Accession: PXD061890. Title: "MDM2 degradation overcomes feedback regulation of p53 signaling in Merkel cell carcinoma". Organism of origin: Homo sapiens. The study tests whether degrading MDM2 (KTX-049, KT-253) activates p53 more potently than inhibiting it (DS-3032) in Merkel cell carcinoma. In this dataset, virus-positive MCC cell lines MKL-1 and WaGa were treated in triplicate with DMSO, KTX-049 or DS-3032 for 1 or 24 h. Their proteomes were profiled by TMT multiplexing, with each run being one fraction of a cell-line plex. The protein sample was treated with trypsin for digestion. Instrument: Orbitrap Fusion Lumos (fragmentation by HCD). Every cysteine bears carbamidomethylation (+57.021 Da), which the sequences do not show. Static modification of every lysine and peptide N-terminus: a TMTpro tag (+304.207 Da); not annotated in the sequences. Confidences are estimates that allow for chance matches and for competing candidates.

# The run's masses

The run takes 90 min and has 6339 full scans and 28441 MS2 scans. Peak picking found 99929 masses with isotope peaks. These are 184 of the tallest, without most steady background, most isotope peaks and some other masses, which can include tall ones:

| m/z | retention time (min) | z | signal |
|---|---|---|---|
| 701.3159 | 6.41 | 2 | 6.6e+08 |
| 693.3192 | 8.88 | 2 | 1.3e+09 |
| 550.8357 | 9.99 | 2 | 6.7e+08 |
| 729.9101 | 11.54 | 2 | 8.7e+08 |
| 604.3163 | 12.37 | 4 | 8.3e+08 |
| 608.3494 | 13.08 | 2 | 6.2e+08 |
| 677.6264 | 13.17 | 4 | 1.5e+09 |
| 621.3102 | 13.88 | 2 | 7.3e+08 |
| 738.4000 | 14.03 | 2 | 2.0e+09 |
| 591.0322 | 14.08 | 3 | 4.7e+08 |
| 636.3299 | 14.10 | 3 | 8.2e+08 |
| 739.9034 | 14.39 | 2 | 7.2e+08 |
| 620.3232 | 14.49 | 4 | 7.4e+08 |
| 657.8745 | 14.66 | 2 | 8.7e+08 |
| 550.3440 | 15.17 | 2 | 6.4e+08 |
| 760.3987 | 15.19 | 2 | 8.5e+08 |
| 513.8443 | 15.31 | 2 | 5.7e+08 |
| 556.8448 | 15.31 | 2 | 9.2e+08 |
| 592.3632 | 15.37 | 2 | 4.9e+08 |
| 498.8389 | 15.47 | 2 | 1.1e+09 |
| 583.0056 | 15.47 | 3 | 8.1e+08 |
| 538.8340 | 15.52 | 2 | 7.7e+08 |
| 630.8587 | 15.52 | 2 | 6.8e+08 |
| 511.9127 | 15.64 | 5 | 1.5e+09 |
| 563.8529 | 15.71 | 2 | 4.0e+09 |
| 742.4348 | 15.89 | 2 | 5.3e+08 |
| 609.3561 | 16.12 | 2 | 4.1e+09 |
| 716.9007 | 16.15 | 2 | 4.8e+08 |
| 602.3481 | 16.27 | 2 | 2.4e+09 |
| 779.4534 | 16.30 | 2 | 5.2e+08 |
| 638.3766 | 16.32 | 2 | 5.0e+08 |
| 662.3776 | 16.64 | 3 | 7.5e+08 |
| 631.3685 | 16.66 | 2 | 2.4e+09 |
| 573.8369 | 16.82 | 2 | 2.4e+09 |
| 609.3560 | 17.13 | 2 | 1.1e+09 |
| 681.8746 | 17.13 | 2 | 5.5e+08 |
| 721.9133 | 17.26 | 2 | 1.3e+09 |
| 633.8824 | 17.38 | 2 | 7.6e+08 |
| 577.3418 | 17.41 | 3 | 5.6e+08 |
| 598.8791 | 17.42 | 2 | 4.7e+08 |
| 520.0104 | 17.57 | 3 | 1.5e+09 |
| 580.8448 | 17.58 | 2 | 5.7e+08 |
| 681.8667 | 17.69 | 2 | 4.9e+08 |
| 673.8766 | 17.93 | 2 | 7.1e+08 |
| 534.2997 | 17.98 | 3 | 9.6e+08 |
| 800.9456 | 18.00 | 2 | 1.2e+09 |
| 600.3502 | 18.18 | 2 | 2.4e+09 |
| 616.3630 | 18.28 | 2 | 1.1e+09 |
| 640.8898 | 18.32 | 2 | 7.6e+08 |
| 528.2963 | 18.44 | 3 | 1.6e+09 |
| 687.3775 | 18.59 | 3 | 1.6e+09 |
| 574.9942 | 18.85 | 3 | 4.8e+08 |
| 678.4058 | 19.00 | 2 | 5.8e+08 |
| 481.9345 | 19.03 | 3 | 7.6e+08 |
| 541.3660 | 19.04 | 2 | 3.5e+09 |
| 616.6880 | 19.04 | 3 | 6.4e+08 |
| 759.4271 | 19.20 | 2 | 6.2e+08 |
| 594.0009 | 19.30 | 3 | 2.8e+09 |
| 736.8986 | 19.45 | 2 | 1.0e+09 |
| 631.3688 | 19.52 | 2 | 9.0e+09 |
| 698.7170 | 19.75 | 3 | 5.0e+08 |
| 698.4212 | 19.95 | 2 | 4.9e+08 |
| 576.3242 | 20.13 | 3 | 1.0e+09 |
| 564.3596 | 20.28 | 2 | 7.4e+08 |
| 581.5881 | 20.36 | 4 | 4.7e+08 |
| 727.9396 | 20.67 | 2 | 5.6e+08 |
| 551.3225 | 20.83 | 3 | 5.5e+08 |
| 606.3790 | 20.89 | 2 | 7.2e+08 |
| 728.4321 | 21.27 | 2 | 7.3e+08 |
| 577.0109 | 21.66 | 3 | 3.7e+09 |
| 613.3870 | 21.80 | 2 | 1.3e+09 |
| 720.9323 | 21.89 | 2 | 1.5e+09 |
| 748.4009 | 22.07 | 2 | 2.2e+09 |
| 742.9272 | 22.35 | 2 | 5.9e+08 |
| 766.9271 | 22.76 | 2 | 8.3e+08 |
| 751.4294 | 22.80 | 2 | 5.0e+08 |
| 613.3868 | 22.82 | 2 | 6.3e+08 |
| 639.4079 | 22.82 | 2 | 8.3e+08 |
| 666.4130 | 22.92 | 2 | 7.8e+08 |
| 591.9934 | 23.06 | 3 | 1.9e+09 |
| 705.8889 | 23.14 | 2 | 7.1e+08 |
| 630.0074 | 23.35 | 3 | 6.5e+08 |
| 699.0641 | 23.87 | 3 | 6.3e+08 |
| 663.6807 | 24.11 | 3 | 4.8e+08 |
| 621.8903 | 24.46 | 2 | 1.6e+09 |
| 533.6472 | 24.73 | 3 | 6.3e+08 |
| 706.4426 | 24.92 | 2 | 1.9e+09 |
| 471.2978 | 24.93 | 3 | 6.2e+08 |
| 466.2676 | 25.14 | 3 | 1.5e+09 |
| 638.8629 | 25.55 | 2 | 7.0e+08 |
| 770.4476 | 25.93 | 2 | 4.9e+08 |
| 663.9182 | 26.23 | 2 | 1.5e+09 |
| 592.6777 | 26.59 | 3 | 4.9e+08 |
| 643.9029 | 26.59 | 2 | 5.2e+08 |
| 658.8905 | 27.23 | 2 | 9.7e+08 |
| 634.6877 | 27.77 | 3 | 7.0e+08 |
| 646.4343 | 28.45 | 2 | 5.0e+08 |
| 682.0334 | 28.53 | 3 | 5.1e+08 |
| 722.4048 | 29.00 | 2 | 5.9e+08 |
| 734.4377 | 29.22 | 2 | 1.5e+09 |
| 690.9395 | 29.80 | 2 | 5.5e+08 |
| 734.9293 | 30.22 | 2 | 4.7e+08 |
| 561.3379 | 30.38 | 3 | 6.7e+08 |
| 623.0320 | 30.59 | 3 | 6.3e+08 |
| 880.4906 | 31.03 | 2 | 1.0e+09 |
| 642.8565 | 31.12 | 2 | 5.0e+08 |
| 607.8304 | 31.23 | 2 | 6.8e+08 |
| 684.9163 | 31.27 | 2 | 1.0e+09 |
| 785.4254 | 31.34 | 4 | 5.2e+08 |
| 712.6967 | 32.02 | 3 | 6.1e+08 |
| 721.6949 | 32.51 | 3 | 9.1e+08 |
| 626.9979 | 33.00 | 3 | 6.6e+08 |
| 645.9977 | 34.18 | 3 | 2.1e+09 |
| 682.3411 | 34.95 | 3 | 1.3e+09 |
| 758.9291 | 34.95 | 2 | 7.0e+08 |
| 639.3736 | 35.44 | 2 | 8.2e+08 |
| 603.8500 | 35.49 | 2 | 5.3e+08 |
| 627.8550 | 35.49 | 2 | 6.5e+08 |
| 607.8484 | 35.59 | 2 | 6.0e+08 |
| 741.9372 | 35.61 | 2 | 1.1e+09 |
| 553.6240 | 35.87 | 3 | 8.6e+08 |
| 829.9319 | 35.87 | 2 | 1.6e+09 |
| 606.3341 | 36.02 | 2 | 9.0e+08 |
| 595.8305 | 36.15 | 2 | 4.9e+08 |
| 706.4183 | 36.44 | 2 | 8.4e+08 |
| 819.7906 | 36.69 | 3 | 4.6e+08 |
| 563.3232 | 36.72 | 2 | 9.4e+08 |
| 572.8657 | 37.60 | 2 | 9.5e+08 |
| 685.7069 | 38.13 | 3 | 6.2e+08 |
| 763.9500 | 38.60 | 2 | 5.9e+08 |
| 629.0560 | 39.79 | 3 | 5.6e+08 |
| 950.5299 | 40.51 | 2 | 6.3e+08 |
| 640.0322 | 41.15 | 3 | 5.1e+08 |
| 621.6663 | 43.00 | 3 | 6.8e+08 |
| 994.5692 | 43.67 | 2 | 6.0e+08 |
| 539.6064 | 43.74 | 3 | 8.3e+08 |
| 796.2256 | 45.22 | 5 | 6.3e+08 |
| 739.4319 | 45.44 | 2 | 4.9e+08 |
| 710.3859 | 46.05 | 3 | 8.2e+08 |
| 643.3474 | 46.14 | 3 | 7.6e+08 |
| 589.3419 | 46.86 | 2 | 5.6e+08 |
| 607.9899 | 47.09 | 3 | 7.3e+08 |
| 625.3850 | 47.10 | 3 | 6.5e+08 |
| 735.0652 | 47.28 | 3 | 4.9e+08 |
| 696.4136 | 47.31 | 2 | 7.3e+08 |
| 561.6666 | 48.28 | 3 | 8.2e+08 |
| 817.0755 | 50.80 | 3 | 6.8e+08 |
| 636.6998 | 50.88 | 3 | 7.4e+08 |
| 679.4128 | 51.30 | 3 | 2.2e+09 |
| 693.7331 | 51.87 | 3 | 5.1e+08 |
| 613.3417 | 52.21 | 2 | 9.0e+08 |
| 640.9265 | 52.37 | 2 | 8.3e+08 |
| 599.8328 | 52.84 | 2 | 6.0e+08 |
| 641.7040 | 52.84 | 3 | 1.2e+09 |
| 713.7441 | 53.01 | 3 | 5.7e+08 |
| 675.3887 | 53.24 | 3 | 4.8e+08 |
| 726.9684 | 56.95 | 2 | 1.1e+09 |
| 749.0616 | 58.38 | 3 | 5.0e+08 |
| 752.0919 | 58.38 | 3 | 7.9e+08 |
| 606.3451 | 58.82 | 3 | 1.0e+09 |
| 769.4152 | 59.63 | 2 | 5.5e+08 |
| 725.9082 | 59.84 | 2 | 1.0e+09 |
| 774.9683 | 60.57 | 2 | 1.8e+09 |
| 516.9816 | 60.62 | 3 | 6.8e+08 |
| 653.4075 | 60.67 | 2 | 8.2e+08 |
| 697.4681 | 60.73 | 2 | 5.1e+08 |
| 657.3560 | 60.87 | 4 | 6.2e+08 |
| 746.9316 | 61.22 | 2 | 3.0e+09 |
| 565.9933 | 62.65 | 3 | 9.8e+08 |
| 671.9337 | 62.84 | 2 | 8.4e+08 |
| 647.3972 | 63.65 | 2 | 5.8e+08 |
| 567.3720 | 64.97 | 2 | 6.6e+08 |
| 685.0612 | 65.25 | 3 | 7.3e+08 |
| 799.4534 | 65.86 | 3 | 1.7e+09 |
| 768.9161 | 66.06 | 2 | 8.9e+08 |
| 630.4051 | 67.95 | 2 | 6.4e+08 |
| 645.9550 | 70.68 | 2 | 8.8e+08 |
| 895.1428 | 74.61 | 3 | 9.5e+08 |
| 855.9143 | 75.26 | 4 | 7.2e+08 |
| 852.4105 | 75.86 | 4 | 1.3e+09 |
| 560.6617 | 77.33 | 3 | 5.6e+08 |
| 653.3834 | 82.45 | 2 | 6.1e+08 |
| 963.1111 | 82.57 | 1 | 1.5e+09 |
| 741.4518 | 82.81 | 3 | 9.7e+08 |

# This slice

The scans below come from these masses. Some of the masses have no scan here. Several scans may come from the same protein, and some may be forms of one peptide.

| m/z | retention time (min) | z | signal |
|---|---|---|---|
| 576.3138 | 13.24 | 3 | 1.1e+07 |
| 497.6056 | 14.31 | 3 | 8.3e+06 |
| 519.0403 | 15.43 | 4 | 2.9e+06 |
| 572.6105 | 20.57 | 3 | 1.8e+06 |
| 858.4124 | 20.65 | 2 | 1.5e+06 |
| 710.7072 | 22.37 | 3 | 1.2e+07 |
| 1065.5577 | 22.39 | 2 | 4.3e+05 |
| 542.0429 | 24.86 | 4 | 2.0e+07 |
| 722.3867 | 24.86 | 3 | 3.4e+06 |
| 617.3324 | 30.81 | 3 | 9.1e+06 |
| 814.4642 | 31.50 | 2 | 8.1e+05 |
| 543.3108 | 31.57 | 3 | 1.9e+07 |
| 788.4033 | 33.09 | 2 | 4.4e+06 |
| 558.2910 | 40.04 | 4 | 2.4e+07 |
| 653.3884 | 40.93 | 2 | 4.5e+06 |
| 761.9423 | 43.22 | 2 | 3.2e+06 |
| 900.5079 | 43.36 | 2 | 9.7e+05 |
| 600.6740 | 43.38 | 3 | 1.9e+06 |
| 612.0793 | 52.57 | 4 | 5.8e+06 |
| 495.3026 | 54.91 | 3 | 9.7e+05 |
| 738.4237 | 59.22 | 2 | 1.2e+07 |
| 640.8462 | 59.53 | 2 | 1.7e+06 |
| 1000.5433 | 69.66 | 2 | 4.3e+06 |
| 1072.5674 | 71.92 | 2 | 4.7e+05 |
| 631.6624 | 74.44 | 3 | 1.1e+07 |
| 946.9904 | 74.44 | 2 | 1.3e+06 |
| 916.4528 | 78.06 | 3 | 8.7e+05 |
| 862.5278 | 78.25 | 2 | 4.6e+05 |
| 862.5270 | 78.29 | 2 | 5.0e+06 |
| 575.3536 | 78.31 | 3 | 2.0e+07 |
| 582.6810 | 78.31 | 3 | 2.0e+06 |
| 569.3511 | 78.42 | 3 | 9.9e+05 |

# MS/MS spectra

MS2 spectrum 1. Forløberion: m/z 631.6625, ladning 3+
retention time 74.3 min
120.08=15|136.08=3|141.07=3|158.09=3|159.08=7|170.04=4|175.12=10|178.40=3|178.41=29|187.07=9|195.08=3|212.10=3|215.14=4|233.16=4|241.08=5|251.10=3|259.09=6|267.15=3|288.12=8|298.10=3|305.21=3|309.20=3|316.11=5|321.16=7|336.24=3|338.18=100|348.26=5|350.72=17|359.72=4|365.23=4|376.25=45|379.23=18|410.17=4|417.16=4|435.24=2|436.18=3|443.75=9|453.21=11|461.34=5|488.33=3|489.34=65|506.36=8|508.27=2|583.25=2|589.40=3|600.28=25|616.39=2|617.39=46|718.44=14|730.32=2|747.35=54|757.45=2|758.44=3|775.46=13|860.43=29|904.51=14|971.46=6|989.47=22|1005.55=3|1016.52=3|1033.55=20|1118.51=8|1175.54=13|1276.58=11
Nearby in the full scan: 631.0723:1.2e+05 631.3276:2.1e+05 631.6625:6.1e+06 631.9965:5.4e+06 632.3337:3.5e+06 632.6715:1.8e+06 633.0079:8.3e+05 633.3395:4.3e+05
Top candidate: AIQTGEELFFDYR
How sure: very strong
Source protein: Histone-lysine N-methyltransferase EZH2 (EZH2, Q15910)
Fragment matches:
175.12  y1
338.18  y2
453.21  y3
600.28  y4
747.35  y5
860.43  y6
989.47  y7
1118.51  y8
1175.54  y9
1276.58  y10
376.25  b1
489.34  b2
617.39  b3
718.44  b4
775.46  b5
904.51  b6
1033.55  b7
158.09  y1-17
321.16  y2-17
436.18  y3-17
583.25  y4-17
730.32  y5-17
971.46  y7-18
757.45  b5-18
758.44  b5-17
1016.52  b7-17
348.26  a1
461.34  a2
589.40  a3
1005.55  a7
141.07  int(TG-18)
159.08  int(TG)
187.07  int(GE)
241.08  int(EE-18)
259.09  int(EE)
288.12  int(TGE)
298.10  int(GEE-18)
316.11  int(GEE)
410.17  int(FFD)
417.16  int(TGEE)
120.08  immonium F
136.08  immonium Y
305.21  cleaved tag

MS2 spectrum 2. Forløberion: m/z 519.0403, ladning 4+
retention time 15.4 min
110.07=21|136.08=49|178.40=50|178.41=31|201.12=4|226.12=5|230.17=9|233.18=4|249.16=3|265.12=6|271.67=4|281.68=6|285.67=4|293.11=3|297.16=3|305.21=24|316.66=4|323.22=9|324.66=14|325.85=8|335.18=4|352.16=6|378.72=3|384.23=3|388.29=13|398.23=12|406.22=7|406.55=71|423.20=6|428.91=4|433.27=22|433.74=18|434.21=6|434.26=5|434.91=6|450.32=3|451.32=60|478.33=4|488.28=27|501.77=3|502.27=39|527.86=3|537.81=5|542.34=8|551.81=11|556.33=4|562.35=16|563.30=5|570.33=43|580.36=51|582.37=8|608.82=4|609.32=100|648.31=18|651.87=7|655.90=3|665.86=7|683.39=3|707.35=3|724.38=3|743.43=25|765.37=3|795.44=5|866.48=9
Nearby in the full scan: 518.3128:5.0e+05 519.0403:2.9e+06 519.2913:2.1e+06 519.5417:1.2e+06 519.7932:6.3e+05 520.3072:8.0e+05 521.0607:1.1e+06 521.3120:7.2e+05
Top candidate: QHPQAHVDIYEK
How sure: very strong
Source protein: Isoform 3 of NADPH:adrenodoxin oxidoreductase, mitochondrial (FDXR, P22570-3) (or a close relative)
Fragment matches:
451.32  y1
580.36  y2
743.43  y3
433.27  b1
570.33  b2
285.67  b2^2
795.44  b4
398.23  b4^2
866.48  b5
433.74  b5^2
502.27  b6^2
335.18  b6^3
551.81  b7^2
609.32  b8^2
406.55  b8^3
665.86  b9^2
562.35  y2-18
281.68  y2-18^2
542.34  a2
226.12  int(PQ)
265.12  int(YE-28)
293.11  int(YE)
297.16  int(PQA)
352.16  int(HVD)
423.20  int(AHVD)
434.21  int(HPQA)
648.31  int(PQAHVD)
110.07  immonium H
136.08  immonium Y
305.21  cleaved tag

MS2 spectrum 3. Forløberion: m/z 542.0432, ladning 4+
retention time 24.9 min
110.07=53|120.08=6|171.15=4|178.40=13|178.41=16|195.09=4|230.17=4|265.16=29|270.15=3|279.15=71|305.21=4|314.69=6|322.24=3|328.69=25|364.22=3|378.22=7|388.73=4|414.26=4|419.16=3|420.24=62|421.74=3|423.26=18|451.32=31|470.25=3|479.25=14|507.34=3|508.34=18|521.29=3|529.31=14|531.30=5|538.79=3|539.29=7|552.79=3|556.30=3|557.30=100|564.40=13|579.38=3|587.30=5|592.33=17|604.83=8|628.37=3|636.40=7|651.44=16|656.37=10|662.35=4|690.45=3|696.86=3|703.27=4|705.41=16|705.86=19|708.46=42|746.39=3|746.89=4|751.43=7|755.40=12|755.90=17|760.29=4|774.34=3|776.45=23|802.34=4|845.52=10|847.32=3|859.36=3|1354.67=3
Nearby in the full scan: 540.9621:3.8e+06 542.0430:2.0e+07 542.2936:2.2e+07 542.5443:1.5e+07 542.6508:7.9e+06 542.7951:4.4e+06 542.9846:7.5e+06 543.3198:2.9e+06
Top candidate: DHVVSDFSEHGSLK
How sure: very strong
Source protein: Delta-1-pyrroline-5-carboxylate synthase (ALDH18A1, P54886)
Fragment matches:
451.32  y1
564.40  y2
651.44  y3
708.46  y4
845.52  y5
423.26  y5^2
531.30  y7^2
604.83  y8^2
662.35  y9^2
705.86  y10^2
755.40  y11^2
420.24  b1
557.30  b2
279.15  b2^2
656.37  b3
328.69  b3^2
378.22  b4^2
421.74  b5^2
479.25  b6^2
552.79  b7^2
690.45  y4-18
414.26  y5-18^2
696.86  y10-18^2
746.39  y11-18^2
539.29  b2-18
270.15  b2-18^2
470.25  b6-18^2
587.30  b8-18^2
529.31  a2
628.37  a3
195.09  int(HG)
110.07  immonium H
120.08  immonium F
305.21  cleaved tag
746.89  y11-18^2 isotope
755.90  y11^2 isotope

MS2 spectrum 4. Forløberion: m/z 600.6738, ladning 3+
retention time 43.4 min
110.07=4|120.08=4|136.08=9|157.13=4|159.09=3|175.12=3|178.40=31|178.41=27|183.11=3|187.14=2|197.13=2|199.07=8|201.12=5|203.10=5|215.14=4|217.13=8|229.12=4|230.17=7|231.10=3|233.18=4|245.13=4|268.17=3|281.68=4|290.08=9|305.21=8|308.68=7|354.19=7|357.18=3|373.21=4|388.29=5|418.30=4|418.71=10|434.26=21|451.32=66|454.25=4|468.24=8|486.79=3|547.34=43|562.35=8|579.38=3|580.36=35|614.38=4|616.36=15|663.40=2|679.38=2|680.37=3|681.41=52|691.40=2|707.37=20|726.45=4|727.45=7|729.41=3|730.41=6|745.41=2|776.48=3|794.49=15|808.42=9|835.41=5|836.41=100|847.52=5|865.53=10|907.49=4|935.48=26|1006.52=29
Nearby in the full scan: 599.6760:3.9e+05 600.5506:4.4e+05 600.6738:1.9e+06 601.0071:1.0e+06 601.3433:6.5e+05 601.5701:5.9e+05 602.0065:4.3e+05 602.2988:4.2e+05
Top candidate: EICEVALTEK
How sure: very strong
Source protein: Inhibitor of Bruton tyrosine kinase (IBTK, Q9P2D0)
Fragment matches:
451.32  y1
580.36  y2
681.41  y3
794.49  y4
865.53  y5
434.26  b1
547.34  b2
707.37  b3
836.41  b4
935.48  b5
1006.52  b6
562.35  y2-18
281.68  y2-18^2
663.40  y3-18
776.48  y4-18
847.52  y5-18
679.38  a3
808.42  a4
907.49  a5
187.14  int(LT-28)
197.13  int(LT-18)
201.12  int(EV-28)
203.10  int(TE-28)
215.14  int(LT)
229.12  int(EV)
231.10  int(TE)
290.08  int(CE)
305.21  cleaved tag

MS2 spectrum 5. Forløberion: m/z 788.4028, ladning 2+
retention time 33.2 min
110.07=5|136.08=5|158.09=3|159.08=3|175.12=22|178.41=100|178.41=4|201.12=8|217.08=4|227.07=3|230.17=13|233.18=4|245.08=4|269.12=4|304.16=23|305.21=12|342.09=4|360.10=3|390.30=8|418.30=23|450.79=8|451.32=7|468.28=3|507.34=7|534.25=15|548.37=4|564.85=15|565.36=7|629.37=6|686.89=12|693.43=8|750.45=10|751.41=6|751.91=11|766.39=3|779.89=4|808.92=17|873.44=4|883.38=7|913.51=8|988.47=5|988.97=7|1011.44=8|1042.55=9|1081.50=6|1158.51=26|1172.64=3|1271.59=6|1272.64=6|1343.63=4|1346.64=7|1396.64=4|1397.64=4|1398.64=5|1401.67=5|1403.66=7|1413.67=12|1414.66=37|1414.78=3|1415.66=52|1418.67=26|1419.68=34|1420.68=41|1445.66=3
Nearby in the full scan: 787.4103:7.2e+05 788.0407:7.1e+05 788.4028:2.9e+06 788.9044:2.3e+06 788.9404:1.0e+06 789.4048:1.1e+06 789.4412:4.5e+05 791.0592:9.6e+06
Top candidate: LFQGYETEER
How sure: very strong
Source protein: Male-specific lethal 1 homolog (MSL1, Q68DK7)
Fragment matches:
175.12  y1
304.16  y2
534.25  y4
883.38  y7
1011.44  y8
1158.51  y9
418.30  b1
565.36  b2
693.43  b3
750.45  b4
913.51  b5
1042.55  b6
1272.64  b8
158.09  y1-17
390.30  a1
779.89  precursor-17^2
136.08  immonium Y
305.21  cleaved tag

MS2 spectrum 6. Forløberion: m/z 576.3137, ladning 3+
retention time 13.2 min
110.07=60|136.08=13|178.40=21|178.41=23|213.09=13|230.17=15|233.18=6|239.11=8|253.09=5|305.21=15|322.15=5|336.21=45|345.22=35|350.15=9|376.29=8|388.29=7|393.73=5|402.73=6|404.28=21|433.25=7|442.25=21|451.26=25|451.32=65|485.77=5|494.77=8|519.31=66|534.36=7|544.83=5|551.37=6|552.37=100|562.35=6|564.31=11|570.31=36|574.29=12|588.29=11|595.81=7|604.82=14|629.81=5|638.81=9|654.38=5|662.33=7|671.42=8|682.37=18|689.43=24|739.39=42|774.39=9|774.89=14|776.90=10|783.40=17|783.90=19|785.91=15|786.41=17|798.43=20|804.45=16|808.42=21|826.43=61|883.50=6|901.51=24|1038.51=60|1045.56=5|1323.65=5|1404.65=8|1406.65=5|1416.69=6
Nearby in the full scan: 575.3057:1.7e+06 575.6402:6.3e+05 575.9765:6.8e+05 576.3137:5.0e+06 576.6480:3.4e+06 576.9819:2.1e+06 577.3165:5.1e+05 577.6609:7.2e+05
Top candidate: VDYGSPDHTK
How sure: very strong
Source protein: Thioredoxin-like protein 4B (TXNL4B, Q9NX01)
Fragment matches:
451.32  y1
552.37  y2
689.43  y3
345.22  y3^2
804.45  y4
402.73  y4^2
901.51  y5
451.26  y5^2
494.77  y6^2
1045.56  y7
604.82  y8^2
1323.65  y9
662.33  y9^2
404.28  b1
519.31  b2
682.37  b3
739.39  b4
826.43  b5
1038.51  b7
588.29  b8^2
638.81  b9^2
534.36  y2-18
671.42  y3-18
336.21  y3-18^2
393.73  y4-18^2
883.50  y5-18
442.25  y5-18^2
485.77  y6-18^2
595.81  y8-18^2
808.42  b5-18
629.81  b9-18^2
376.29  a1
654.38  a3
798.43  a5
570.31  precursor-18^3
213.09  int(PD)
239.11  int(HT)
253.09  int(DH)
350.15  int(PDH)
110.07  immonium H
136.08  immonium Y
305.21  cleaved tag

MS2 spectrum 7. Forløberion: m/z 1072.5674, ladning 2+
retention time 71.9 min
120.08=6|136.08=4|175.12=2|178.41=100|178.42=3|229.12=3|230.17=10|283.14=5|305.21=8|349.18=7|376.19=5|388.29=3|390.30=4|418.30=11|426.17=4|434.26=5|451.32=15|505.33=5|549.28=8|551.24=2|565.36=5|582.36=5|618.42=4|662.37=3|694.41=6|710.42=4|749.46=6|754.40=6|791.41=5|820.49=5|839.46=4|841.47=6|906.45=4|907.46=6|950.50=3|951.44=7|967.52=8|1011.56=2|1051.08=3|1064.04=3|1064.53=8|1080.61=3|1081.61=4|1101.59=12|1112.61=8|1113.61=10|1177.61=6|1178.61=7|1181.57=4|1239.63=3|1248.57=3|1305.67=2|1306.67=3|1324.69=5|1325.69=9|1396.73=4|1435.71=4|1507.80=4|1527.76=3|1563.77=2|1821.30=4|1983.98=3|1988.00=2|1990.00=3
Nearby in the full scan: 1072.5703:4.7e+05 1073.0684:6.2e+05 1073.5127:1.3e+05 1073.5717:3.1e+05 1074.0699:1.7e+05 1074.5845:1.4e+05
Top candidate: EDLECLIQEQMK
How sure: very strong
Source protein: Gamma-adducin (ADD3, Q9UEY8)
Fragment matches:
451.32  y1
582.36  y2
710.42  y3
839.46  y4
967.52  y5
1080.61  y6
434.26  b1
549.28  b2
662.37  b3
791.41  b4
951.44  b5
1064.53  b6
1177.61  b7
1305.67  b8
950.50  y5-17
1064.04  precursor-17^2
305.21  cleaved tag
1178.61  b7 isotope
1306.67  b8 isotope

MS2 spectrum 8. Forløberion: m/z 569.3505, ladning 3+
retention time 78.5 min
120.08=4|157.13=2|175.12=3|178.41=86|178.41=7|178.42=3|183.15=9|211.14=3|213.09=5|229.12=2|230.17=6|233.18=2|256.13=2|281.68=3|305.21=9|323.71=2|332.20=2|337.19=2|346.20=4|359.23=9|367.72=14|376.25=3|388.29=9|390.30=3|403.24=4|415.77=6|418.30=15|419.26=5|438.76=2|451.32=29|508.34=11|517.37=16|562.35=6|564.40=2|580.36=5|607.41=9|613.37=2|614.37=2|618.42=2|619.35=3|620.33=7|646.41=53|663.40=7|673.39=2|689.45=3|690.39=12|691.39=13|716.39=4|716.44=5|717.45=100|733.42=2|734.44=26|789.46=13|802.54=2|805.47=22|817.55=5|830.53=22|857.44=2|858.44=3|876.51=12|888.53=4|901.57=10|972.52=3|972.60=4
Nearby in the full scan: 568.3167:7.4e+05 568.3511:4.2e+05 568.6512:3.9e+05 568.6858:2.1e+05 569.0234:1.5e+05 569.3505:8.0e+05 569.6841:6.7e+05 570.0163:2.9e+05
Top candidate: LVEALAAAT[Dehydrated]EK
How sure: strong
Source protein: Tudor-interacting repair regulator protein (NUDT16L1, Q9BRJ7)
Fragment matches:
451.32  y1
580.36  y2
663.40  y3
332.20  y3^2
734.44  y4
367.72  y4^2
805.47  y5
403.24  y5^2
876.51  y6
438.76  y6^2
418.30  b1
517.37  b2
646.41  b3
717.45  b4
830.53  b5
901.57  b6
972.60  b7
562.35  y2-18
281.68  y2-18^2
390.30  a1
618.42  a3
689.45  a4
802.54  a5
213.09  int(T[Dehydrated]E)
229.12  int(VE)
305.21  cleaved tag

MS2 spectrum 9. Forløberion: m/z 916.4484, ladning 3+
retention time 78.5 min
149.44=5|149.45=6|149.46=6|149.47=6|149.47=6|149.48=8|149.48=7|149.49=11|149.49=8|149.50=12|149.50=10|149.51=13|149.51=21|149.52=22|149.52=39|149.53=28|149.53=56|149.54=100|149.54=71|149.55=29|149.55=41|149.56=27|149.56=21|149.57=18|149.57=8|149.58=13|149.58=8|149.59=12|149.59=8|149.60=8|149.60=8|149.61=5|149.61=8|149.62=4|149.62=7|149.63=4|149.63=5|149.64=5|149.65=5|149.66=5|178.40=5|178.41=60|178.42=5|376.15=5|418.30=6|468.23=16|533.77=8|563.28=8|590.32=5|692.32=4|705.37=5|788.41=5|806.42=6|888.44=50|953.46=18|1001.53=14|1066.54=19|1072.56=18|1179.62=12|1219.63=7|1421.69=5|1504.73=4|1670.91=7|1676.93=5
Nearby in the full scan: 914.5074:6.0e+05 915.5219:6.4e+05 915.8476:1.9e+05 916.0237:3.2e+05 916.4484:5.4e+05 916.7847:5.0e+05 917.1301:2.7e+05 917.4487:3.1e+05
Top candidate: VDGETM[Oxidation]IIM[Oxidation]DSFALPVEGTETR
How sure: strong
Source protein: COP9 signalosome complex subunit 5 (COPS5, Q92905)
Fragment matches:
563.28  y5
692.32  y6
888.44  y8
1001.53  y9
1072.56  y10
1219.63  y11
1421.69  y13
705.37  b4
806.42  b5
953.46  b6
1066.54  b7
1179.62  b8
1504.73  y14-64
788.41  b5-18

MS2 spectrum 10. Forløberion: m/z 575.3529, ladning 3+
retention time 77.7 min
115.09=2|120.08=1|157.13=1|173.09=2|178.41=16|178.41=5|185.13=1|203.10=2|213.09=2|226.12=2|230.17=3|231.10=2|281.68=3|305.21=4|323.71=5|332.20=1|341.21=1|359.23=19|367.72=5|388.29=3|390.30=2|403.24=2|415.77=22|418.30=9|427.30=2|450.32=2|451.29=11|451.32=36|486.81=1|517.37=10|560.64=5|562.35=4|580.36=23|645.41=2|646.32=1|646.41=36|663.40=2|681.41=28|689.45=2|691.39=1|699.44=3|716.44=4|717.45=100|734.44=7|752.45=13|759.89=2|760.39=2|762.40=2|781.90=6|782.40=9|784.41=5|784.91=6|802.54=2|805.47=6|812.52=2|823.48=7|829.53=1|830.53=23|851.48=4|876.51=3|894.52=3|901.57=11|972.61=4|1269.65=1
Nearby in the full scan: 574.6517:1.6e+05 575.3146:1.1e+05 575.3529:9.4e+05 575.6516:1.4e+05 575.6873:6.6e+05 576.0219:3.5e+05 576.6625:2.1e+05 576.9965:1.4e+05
Relative to scan 8, this peptide measures about 18.01 Da heavier. Shared peaks include that scan's b2, b3, b4, b5, b6, b7, y1 and y2. Moved by the same mass, divided by the ion's charge: scan 8's y3 to 681.41, y3^2 to 341.21, y4 to 752.45, y5 to 823.48, y6 to 894.52.
Top candidate: LVEALAAATEK
How sure: very strong
Source protein: Tudor-interacting repair regulator protein (NUDT16L1, Q9BRJ7)
Fragment matches:
451.32  y1
580.36  y2
681.41  y3
341.21  y3^2
752.45  y4
823.48  y5
894.52  y6
418.30  b1
517.37  b2
646.41  b3
717.45  b4
830.53  b5
901.57  b6
972.61  b7
562.35  y2-18
281.68  y2-18^2
663.40  y3-18
332.20  y3-18^2
734.44  y4-18
367.72  y4-18^2
805.47  y5-18
403.24  y5-18^2
876.51  y6-18
699.44  b4-18
812.52  b5-18
390.30  a1
689.45  a4
802.54  a5
157.13  int(AL-28)
173.09  int(AT)
185.13  int(AL)
203.10  int(TE-28)
213.09  int(TE-18)
231.10  int(TE)
305.21  cleaved tag

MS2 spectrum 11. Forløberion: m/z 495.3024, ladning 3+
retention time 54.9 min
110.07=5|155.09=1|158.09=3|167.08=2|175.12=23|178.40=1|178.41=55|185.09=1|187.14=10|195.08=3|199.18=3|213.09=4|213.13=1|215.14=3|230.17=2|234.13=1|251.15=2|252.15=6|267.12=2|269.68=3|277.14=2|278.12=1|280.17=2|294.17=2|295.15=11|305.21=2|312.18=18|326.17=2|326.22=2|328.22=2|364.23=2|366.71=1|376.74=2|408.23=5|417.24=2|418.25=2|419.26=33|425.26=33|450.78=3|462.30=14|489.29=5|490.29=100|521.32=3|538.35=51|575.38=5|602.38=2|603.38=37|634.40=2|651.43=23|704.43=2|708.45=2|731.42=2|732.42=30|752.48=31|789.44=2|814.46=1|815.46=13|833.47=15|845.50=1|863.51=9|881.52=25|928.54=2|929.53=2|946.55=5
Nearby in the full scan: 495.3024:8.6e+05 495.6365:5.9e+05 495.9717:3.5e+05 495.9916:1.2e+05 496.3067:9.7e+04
Top candidate: NALETLLIHR
How sure: very strong
Source protein: Delta-1-pyrroline-5-carboxylate synthase (ALDH18A1, P54886)
Fragment matches:
175.12  y1
312.18  y2
425.26  y3
213.13  y3^2
538.35  y4
269.68  y4^2
651.43  y5
326.22  y5^2
752.48  y6
376.74  y6^2
881.52  y7
419.26  b1
490.29  b2
603.38  b3
732.42  b4
833.47  b5
946.55  b6
158.09  y1-17
294.17  y2-18
295.15  y2-17
408.23  y3-17
521.32  y4-17
634.40  y5-17
863.51  y7-18
815.46  b5-18
928.54  b6-18
929.53  b6-17
462.30  a2
575.38  a3
704.43  a4
187.14  int(TL-28)
215.14  int(TL)
251.15  int(IH)
328.22  int(TLL)
364.23  int(LIH)
110.07  immonium H
305.21  cleaved tag

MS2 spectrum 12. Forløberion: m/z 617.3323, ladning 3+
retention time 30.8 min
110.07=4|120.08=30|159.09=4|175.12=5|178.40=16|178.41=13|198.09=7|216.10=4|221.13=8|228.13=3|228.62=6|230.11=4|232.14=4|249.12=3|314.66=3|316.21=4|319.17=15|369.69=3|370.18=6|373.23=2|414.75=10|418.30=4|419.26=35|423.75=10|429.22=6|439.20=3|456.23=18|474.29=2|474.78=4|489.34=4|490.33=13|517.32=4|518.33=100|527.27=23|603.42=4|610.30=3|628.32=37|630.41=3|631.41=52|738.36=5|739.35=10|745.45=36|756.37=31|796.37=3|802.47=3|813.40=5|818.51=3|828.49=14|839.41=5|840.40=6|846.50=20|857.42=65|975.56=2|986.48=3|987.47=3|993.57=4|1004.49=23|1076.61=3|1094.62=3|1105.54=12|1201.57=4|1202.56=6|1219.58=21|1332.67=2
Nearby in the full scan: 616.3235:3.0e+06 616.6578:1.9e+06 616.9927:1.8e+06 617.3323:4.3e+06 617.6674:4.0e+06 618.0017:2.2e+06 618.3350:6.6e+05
Top candidate: NVINTFTQTAHSGR
How sure: very strong
Source protein: Isoform 3 of NADPH:adrenodoxin oxidoreductase, mitochondrial (FDXR, P22570-3) (or a close relative)
Fragment matches:
175.12  y1
232.14  y2
319.17  y3
456.23  y4
228.62  y4^2
527.27  y5
628.32  y6
314.66  y6^2
756.37  y7
857.42  y8
429.22  y8^2
1004.49  y9
1105.54  y10
1219.58  y11
1332.67  y12
419.26  b1
518.33  b2
631.41  b3
745.45  b4
846.50  b5
993.57  b6
1094.62  b7
439.20  y4-17
738.36  y7-18
739.35  y7-17
369.69  y7-18^2
370.18  y7-17^2
839.41  y8-18
840.40  y8-17
986.48  y9-18
987.47  y9-17
1201.57  y11-18
1202.56  y11-17
828.49  b5-18
975.56  b6-18
1076.61  b7-18
490.33  a2
603.42  a3
818.51  a5
198.09  int(NT-18)
216.10  int(NT)
221.13  int(TF-28)
228.13  int(IN)
230.11  int(TQ)
249.12  int(TF)
110.07  immonium H
120.08  immonium F

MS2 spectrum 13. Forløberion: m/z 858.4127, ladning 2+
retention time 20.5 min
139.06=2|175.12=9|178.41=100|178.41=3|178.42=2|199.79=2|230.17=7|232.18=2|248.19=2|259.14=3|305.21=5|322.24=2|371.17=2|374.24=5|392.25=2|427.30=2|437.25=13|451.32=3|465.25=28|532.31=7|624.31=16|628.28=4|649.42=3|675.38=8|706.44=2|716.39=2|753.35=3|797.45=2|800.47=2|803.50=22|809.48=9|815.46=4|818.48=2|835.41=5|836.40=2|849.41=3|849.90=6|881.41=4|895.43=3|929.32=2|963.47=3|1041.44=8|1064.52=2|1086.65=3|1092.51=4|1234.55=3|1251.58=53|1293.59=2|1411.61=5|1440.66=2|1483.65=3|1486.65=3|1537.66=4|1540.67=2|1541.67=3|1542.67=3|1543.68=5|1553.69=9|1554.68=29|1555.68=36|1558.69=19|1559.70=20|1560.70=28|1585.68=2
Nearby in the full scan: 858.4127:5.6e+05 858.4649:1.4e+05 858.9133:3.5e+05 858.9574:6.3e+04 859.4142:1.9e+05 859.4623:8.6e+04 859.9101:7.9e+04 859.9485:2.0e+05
Top candidate: CPLCQESNFTR
How sure: very strong
Source protein: E3 ubiquitin-protein ligase RNF138 (RNF138, Q8WVD3)
Fragment matches:
175.12  y1
624.31  y5
753.35  y6
881.41  y7
1041.44  y8
1251.58  y10
465.25  b1
675.38  b3
835.41  b4
963.47  b5
1092.51  b6
1293.59  b8
1440.66  b9
259.14  y2-17
1234.55  y10-17
437.25  a1
1064.52  a6
849.41  precursor-18^2
849.90  precursor-17^2
371.17  int(PLC)
628.28  int(PLCQE)
305.21  cleaved tag

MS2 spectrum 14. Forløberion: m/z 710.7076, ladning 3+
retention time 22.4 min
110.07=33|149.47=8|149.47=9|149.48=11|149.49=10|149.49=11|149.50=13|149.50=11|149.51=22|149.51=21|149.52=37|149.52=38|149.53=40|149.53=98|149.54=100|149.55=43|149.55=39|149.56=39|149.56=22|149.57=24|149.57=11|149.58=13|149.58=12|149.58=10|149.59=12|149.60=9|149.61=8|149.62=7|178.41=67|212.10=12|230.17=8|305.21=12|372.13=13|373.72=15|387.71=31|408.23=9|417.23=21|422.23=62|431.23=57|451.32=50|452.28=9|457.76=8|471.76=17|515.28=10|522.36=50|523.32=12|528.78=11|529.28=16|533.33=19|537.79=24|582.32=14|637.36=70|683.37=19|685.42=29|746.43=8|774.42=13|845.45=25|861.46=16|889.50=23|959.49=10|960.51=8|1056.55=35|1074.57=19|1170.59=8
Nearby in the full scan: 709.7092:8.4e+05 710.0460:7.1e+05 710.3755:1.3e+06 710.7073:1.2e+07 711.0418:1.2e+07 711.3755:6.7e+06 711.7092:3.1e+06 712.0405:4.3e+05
Top candidate: FANHSVNPNCYAK
How sure: very strong
Source protein: Histone-lysine N-methyltransferase EZH2 (EZH2, Q15910) (or a close relative)
Fragment matches:
451.32  y1
522.36  y2
685.42  y3
845.45  y4
959.49  y5
1056.55  y6
528.78  y6^2
1170.59  y7
452.28  b1
523.32  b2
637.36  b3
774.42  b4
387.71  b4^2
861.46  b5
431.23  b5^2
1074.57  b7
537.79  b7^2
422.23  b5-18^2
471.76  b6-18^2
529.28  b7-17^2
746.43  a4
372.13  int(PNC)
110.07  immonium H
305.21  cleaved tag

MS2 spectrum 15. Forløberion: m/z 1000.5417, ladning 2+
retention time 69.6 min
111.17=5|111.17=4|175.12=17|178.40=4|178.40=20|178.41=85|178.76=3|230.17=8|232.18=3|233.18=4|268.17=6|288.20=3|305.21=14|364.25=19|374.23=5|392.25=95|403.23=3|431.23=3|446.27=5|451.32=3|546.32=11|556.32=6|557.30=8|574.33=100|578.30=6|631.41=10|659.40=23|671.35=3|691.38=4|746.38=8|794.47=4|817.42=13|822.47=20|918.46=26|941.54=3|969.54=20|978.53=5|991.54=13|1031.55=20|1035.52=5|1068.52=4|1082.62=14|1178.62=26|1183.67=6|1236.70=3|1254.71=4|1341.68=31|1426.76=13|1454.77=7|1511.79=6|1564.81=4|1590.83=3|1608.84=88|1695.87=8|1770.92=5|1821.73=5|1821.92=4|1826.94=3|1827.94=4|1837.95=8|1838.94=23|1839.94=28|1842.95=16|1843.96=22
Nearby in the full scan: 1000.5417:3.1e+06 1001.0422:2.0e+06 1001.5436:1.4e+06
Top candidate: SPGLYFLTAGDQGTLR
How sure: very strong
Source protein: Transducin beta-like protein 3 (TBL3, Q12788)
Fragment matches:
175.12  y1
288.20  y2
446.27  y4
574.33  y5
746.38  y7
817.42  y8
918.46  y9
1031.55  y10
1178.62  y11
1341.68  y12
671.35  y12^2
1454.77  y13
1511.79  y14
1608.84  y15
392.25  b1
546.32  b3
659.40  b4
822.47  b5
969.54  b6
1082.62  b7
1183.67  b8
1254.71  b9
1426.76  b11
556.32  y5-18
557.30  y5-17
1590.83  y15-18
1236.70  b9-18
1695.87  b14-17
364.25  a1
631.41  a4
794.47  a5
941.54  a6
991.54  precursor-18^2
268.17  int(PGL)
431.23  int(PGLY)
578.30  int(PGLYF)
691.38  int(PGLYFL)
305.21  cleaved tag

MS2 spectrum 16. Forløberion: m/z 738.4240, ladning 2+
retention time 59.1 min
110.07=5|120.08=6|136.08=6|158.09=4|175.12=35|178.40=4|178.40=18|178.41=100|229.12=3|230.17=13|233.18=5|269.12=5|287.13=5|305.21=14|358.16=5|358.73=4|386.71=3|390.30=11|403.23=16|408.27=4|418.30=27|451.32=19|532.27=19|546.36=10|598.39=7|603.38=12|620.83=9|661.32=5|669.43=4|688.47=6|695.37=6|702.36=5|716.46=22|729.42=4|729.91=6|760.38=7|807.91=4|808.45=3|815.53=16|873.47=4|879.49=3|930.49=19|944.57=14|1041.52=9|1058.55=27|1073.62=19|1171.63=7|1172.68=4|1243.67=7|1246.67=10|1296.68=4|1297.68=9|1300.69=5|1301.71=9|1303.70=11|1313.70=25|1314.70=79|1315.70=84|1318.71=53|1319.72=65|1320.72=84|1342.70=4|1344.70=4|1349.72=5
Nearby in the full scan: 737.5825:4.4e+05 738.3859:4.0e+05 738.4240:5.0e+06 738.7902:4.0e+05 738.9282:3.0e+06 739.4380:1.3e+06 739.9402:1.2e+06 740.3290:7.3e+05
Top candidate: LQGLVEEVER
How sure: very strong
Source protein: HAUS augmin-like complex subunit 5 (HAUS5, O94927)
Fragment matches:
175.12  y1
403.23  y3
532.27  y4
661.32  y5
760.38  y6
873.47  y7
930.49  y8
1058.55  y9
418.30  b1
546.36  b2
603.38  b3
716.46  b4
815.53  b5
944.57  b6
1073.62  b7
1172.68  b8
158.09  y1-17
287.13  y2-17
1041.52  y9-17
390.30  a1
688.47  a4
729.42  precursor-18^2
729.91  precursor-17^2
358.16  int(VEE)
305.21  cleaved tag

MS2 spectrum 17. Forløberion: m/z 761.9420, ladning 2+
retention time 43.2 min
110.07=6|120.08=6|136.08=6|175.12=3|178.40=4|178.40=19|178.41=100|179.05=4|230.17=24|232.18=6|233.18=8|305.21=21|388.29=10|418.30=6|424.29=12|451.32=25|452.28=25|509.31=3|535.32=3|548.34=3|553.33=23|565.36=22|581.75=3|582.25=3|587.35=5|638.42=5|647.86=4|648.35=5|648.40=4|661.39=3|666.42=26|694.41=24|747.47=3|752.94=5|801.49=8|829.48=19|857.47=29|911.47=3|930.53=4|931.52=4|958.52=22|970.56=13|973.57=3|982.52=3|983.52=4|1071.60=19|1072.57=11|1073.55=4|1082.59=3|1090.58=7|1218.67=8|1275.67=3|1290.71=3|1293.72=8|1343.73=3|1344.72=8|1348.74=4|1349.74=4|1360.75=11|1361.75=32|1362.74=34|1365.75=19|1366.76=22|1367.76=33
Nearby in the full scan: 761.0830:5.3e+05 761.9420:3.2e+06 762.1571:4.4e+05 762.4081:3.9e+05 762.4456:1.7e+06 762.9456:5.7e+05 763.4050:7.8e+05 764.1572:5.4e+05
Top candidate: FTLYENK
How sure: very strong
Source protein: DNA-directed RNA polymerase I subunit RPA49 (POLR1E, Q9GZS1)
Fragment matches:
451.32  y1
565.36  y2
694.41  y3
857.47  y4
970.56  y5
1071.60  y6
452.28  b1
553.33  b2
666.42  b3
829.48  b4
958.52  b5
1072.57  b6
548.34  y2-17
535.32  b2-18
648.40  b3-18
424.29  a1
638.42  a3
801.49  a4
930.53  a5
752.94  precursor-18^2
120.08  immonium F
136.08  immonium Y
305.21  cleaved tag
931.52  a5 isotope

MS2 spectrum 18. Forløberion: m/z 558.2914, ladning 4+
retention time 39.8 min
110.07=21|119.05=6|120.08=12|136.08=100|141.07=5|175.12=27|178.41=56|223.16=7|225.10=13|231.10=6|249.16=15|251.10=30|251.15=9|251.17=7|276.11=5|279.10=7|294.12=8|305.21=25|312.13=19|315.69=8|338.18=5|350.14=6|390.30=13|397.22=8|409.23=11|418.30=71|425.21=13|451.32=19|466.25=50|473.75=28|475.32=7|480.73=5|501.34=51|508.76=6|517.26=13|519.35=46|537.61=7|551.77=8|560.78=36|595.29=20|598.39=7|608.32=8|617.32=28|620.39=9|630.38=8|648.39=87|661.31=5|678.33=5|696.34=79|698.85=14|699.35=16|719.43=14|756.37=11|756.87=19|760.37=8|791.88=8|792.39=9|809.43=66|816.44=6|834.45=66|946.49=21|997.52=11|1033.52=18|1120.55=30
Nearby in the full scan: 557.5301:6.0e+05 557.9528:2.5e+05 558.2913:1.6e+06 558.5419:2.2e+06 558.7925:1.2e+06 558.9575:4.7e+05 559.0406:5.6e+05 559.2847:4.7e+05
Top candidate: LTEADYLSSHLTEGPHR
How sure: very strong
Source protein: Tudor-interacting repair regulator protein (NUDT16L1, Q9BRJ7)
Fragment matches:
175.12  y1
409.23  y3
466.25  y4
595.29  y5
696.34  y6
809.43  y7
946.49  y8
473.75  y8^2
1033.52  y9
517.26  y9^2
1120.55  y10
560.78  y10^2
617.32  y11^2
698.85  y12^2
756.37  y13^2
791.88  y14^2
418.30  b1
519.35  b2
648.39  b3
719.43  b4
834.45  b5
997.52  b6
678.33  y6-18
551.77  y10-18^2
608.32  y11-18^2
501.34  b2-18
630.38  b3-18
816.44  b5-18
390.30  a1
620.39  a3
223.16  int(HL-28)
225.10  int(SH)
231.10  int(TE)
251.10  int(DY-28)
251.15  int(HL)
279.10  int(DY)
294.12  int(SSH-18)
312.13  int(SSH)
338.18  int(SHL)
350.14  int(ADY)
425.21  int(LSSH)
110.07  immonium H
136.08  immonium Y
305.21  cleaved tag
699.35  y12^2 isotope
756.87  y13^2 isotope
792.39  y14^2 isotope

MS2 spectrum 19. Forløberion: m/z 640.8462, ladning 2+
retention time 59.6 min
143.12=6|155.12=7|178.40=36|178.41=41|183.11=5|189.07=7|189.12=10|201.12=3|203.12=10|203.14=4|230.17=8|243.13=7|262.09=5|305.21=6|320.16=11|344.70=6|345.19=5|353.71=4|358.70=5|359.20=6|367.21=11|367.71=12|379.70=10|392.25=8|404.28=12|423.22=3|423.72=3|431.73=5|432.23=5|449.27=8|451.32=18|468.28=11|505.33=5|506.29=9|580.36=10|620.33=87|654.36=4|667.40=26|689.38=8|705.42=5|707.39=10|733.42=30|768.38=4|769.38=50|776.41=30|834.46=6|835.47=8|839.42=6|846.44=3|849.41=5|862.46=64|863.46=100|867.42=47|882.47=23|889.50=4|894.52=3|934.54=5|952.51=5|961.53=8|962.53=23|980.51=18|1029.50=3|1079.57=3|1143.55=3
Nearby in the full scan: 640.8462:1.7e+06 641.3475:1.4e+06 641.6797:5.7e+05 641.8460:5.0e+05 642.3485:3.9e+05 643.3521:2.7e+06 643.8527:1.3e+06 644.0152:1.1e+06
Top candidate: SGGNLEVMGL
How sure: very strong
Source protein: COP9 signalosome complex subunit 5 (COPS5, Q92905)
Fragment matches:
189.12  y2
320.16  y3
392.25  b1
449.27  b2
506.29  b3
620.33  b4
733.42  b5
862.46  b6
961.53  b7
705.42  a5
834.46  a6
305.21  cleaved tag

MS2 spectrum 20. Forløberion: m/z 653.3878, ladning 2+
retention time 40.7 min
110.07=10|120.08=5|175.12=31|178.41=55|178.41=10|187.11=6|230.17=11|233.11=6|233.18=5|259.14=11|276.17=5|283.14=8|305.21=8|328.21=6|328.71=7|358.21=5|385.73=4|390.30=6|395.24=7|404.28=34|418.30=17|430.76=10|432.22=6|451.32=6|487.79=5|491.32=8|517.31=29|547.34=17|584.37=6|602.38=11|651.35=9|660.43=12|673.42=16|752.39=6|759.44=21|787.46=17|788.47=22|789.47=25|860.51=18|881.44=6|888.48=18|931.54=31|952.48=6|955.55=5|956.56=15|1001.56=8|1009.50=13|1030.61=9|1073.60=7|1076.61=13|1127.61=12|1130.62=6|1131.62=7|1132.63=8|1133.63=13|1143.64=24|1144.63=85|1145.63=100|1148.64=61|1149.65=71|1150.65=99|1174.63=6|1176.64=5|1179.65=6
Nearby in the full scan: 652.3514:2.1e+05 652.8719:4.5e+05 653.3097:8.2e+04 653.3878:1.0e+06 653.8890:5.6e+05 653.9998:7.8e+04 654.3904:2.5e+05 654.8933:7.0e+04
Top candidate: LELEAAVTR
How sure: very strong
Source protein: HAUS augmin-like complex subunit 5 (HAUS5, O94927)
Fragment matches:
175.12  y1
276.17  y2
517.31  y5
759.44  y7
888.48  y8
418.30  b1
547.34  b2
660.43  b3
789.47  b4
860.51  b5
931.54  b6
1030.61  b7
259.14  y2-17
358.21  y3-17
390.30  a1
305.21  cleaved tag

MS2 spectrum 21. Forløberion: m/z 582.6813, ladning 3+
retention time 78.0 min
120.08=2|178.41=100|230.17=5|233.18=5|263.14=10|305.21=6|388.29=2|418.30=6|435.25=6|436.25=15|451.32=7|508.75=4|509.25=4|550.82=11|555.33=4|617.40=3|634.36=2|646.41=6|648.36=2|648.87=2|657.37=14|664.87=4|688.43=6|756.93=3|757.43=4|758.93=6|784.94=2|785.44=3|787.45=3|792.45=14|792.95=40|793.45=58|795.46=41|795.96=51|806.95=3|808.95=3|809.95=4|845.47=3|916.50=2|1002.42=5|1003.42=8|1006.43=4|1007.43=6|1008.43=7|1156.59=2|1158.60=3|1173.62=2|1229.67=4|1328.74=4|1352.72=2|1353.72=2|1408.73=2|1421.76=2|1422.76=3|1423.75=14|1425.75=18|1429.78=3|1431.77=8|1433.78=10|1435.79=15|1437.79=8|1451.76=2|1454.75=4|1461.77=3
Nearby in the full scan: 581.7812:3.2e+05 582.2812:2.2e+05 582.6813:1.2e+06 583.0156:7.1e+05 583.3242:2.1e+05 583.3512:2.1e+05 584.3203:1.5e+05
Top candidate: LVEALAAATEK with a sodium ion in place of a proton (+21.982 Da) (unlocalised)
How sure: very weak
Source protein: Tudor-interacting repair regulator protein (NUDT16L1, Q9BRJ7), if the peptide is right
Fragment matches:
451.32  y1
845.47  y5
916.50  y6
550.82  y8^2
1229.67  y9
1328.74  y10
664.87  y10^2
418.30  b1
646.41  b3
305.21  cleaved tag

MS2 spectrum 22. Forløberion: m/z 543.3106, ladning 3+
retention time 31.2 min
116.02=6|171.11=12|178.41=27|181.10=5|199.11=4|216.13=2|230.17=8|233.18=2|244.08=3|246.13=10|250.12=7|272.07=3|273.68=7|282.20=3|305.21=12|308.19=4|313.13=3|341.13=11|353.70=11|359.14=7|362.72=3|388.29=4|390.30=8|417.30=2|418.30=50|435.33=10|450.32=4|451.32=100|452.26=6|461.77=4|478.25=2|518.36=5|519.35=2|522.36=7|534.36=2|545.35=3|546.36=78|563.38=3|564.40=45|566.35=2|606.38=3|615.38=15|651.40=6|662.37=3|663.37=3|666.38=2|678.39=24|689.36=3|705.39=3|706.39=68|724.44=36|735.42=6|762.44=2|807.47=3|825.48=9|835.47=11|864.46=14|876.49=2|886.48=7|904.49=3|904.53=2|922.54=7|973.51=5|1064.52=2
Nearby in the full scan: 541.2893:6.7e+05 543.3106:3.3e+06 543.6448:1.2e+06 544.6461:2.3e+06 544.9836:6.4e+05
Top candidate: LQCPTCIK
How sure: very strong
Source protein: Methionine aminopeptidase 1 (METAP1, P53582)
Fragment matches:
451.32  y1
564.40  y2
724.44  y3
362.72  y3^2
825.48  y4
922.54  y5
461.77  y5^2
418.30  b1
546.36  b2
706.39  b3
904.49  b5
1064.52  b6
807.47  y4-18
904.53  y5-18
689.36  b3-17
886.48  b5-18
390.30  a1
518.36  a2
678.39  a3
876.49  a5
171.11  int(PT-28)
181.10  int(PT-18)
199.11  int(PT)
341.13  int(CPT-18)
359.14  int(CPT)
305.21  cleaved tag

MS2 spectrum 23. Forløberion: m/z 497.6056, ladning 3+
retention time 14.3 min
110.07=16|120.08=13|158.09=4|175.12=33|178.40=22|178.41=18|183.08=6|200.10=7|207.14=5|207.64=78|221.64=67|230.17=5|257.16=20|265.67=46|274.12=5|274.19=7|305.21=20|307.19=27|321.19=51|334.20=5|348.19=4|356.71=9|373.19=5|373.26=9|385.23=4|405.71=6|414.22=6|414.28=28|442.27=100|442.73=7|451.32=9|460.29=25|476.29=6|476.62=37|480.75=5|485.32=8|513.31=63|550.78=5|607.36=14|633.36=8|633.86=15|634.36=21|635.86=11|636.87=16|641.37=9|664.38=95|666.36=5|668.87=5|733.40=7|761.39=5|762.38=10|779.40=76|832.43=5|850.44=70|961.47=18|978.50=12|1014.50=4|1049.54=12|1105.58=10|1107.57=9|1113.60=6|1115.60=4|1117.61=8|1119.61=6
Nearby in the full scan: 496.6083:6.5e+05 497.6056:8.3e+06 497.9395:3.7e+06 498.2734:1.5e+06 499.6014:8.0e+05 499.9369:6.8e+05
Top candidate: HAQAN[Deamidated]GFSVVR
How sure: very strong
Source protein: Methionine aminopeptidase 1 (METAP1, P53582)
Fragment matches:
175.12  y1
274.19  y2
373.26  y3
460.29  y4
607.36  y5
664.38  y6
779.40  y7
850.44  y8
978.50  y9
1049.54  y10
442.27  b1
221.64  b1^2
513.31  b2
257.16  b2^2
641.37  b3
321.19  b3^2
356.71  b4^2
414.22  b5^2
442.73  b6^2
158.09  y1-17
761.39  y7-18
762.38  y7-17
832.43  y8-18
961.47  y9-17
480.75  y9-18^2
348.19  b4-17^2
405.71  b5-17^2
1014.50  b7-17
550.78  b8-18^2
414.28  a1
485.32  a2
200.10  int(AQ)
110.07  immonium H
120.08  immonium F
305.21  cleaved tag

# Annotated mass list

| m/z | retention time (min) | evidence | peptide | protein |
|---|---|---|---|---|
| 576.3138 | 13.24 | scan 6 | VDYGSPDHTK | TXNL4B |
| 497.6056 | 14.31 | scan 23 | HAQAN[Deamidated]GFSVVR | METAP1 |
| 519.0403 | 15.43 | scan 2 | QHPQAHVDIYEK | FDXR (or a close relative) |
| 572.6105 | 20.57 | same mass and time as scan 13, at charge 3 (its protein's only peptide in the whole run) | CPLCQESNFTR | RNF138 (rests on one peptide) |
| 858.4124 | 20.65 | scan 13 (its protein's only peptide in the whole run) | CPLCQESNFTR | RNF138 (rests on one peptide) |
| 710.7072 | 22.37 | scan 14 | FANHSVNPNCYAK | EZH2 (or a close relative) |
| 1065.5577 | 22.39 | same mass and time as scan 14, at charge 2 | FANHSVNPNCYAK | EZH2 (or a close relative) |
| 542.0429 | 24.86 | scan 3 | DHVVSDFSEHGSLK | ALDH18A1 |
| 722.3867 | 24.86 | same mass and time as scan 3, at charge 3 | DHVVSDFSEHGSLK | ALDH18A1 |
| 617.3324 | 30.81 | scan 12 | NVINTFTQTAHSGR | FDXR (or a close relative) |
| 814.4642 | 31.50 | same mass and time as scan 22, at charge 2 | LQCPTCIK | METAP1 |
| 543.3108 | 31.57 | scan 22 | LQCPTCIK | METAP1 |
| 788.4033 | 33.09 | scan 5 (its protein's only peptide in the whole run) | LFQGYETEER | MSL1 (rests on one peptide) |
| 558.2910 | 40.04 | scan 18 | LTEADYLSSHLTEGPHR | NUDT16L1 |
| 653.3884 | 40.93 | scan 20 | LELEAAVTR | HAUS5 |
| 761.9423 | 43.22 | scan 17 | FTLYENK | POLR1E |
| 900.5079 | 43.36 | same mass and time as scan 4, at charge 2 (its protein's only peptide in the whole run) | EICEVALTEK | IBTK (rests on one peptide) |
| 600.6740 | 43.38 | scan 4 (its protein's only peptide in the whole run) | EICEVALTEK | IBTK (rests on one peptide) |
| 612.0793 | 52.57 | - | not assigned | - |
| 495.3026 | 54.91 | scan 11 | NALETLLIHR | ALDH18A1 |
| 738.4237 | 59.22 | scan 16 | LQGLVEEVER | HAUS5 |
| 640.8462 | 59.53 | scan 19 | SGGNLEVMGL | COPS5 |
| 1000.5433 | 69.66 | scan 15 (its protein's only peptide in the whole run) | SPGLYFLTAGDQGTLR | TBL3 (rests on one peptide) |
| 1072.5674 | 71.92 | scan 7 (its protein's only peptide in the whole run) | EDLECLIQEQMK | ADD3 (rests on one peptide) |
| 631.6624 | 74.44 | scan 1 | AIQTGEELFFDYR | EZH2 |
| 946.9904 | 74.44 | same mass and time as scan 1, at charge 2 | AIQTGEELFFDYR | EZH2 |
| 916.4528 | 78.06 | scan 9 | VDGETM[Oxidation]IIM[Oxidation]DSFALPVEGTETR | COPS5 |
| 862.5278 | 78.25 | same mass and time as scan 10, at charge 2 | LVEALAAATEK | NUDT16L1 |
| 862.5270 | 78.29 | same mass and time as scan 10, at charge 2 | LVEALAAATEK | NUDT16L1 |
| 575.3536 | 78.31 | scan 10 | LVEALAAATEK | NUDT16L1 |
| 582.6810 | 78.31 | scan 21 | LVEALAAATEK with a sodium ion in place of a proton (+21.982 Da); the site is not settled (only a guess) | NUDT16L1, if the peptide is right |
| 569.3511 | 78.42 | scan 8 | LVEALAAAT[Dehydrated]EK | NUDT16L1 |

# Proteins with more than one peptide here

- Scans 1 and 14: 2 peptides of Histone-lysine N-methyltransferase EZH2 (EZH2, Q15910). These scans cover residues 686-698 and 715-727 of its 746 residues. 1 of the peptides could also come from a close relative.
- Scans 2 and 12: 2 peptides of Isoform 3 of NADPH:adrenodoxin oxidoreductase, mitochondrial (FDXR, P22570-3). These scans cover residues 102-113 and 134-147 of its 534 residues. Each could also come from a close relative.
- Scans 3 and 11: 2 peptides of Delta-1-pyrroline-5-carboxylate synthase (ALDH18A1, P54886). These scans cover residues 613-622 and 768-781 of its 795 residues.
- Scans 8, 10 and 18: 2 peptides of Tudor-interacting repair regulator protein (NUDT16L1, Q9BRJ7). These scans cover residues 91-107 and 188-198 of its 211 residues. Scan 21 may belong here too.
- Scans 9 and 19: 2 peptides of COP9 signalosome complex subunit 5 (COPS5, Q92905). These scans cover residues 71-80 and 85-106 of its 334 residues.
- Scans 16 and 20: 2 peptides of HAUS augmin-like complex subunit 5 (HAUS5, O94927). These scans cover residues 78-86 and 322-331 of its 633 residues.
- Scans 22 and 23: 2 peptides of Methionine aminopeptidase 1 (METAP1, P53582). These scans cover residues 20-27 and 279-289 of its 386 residues.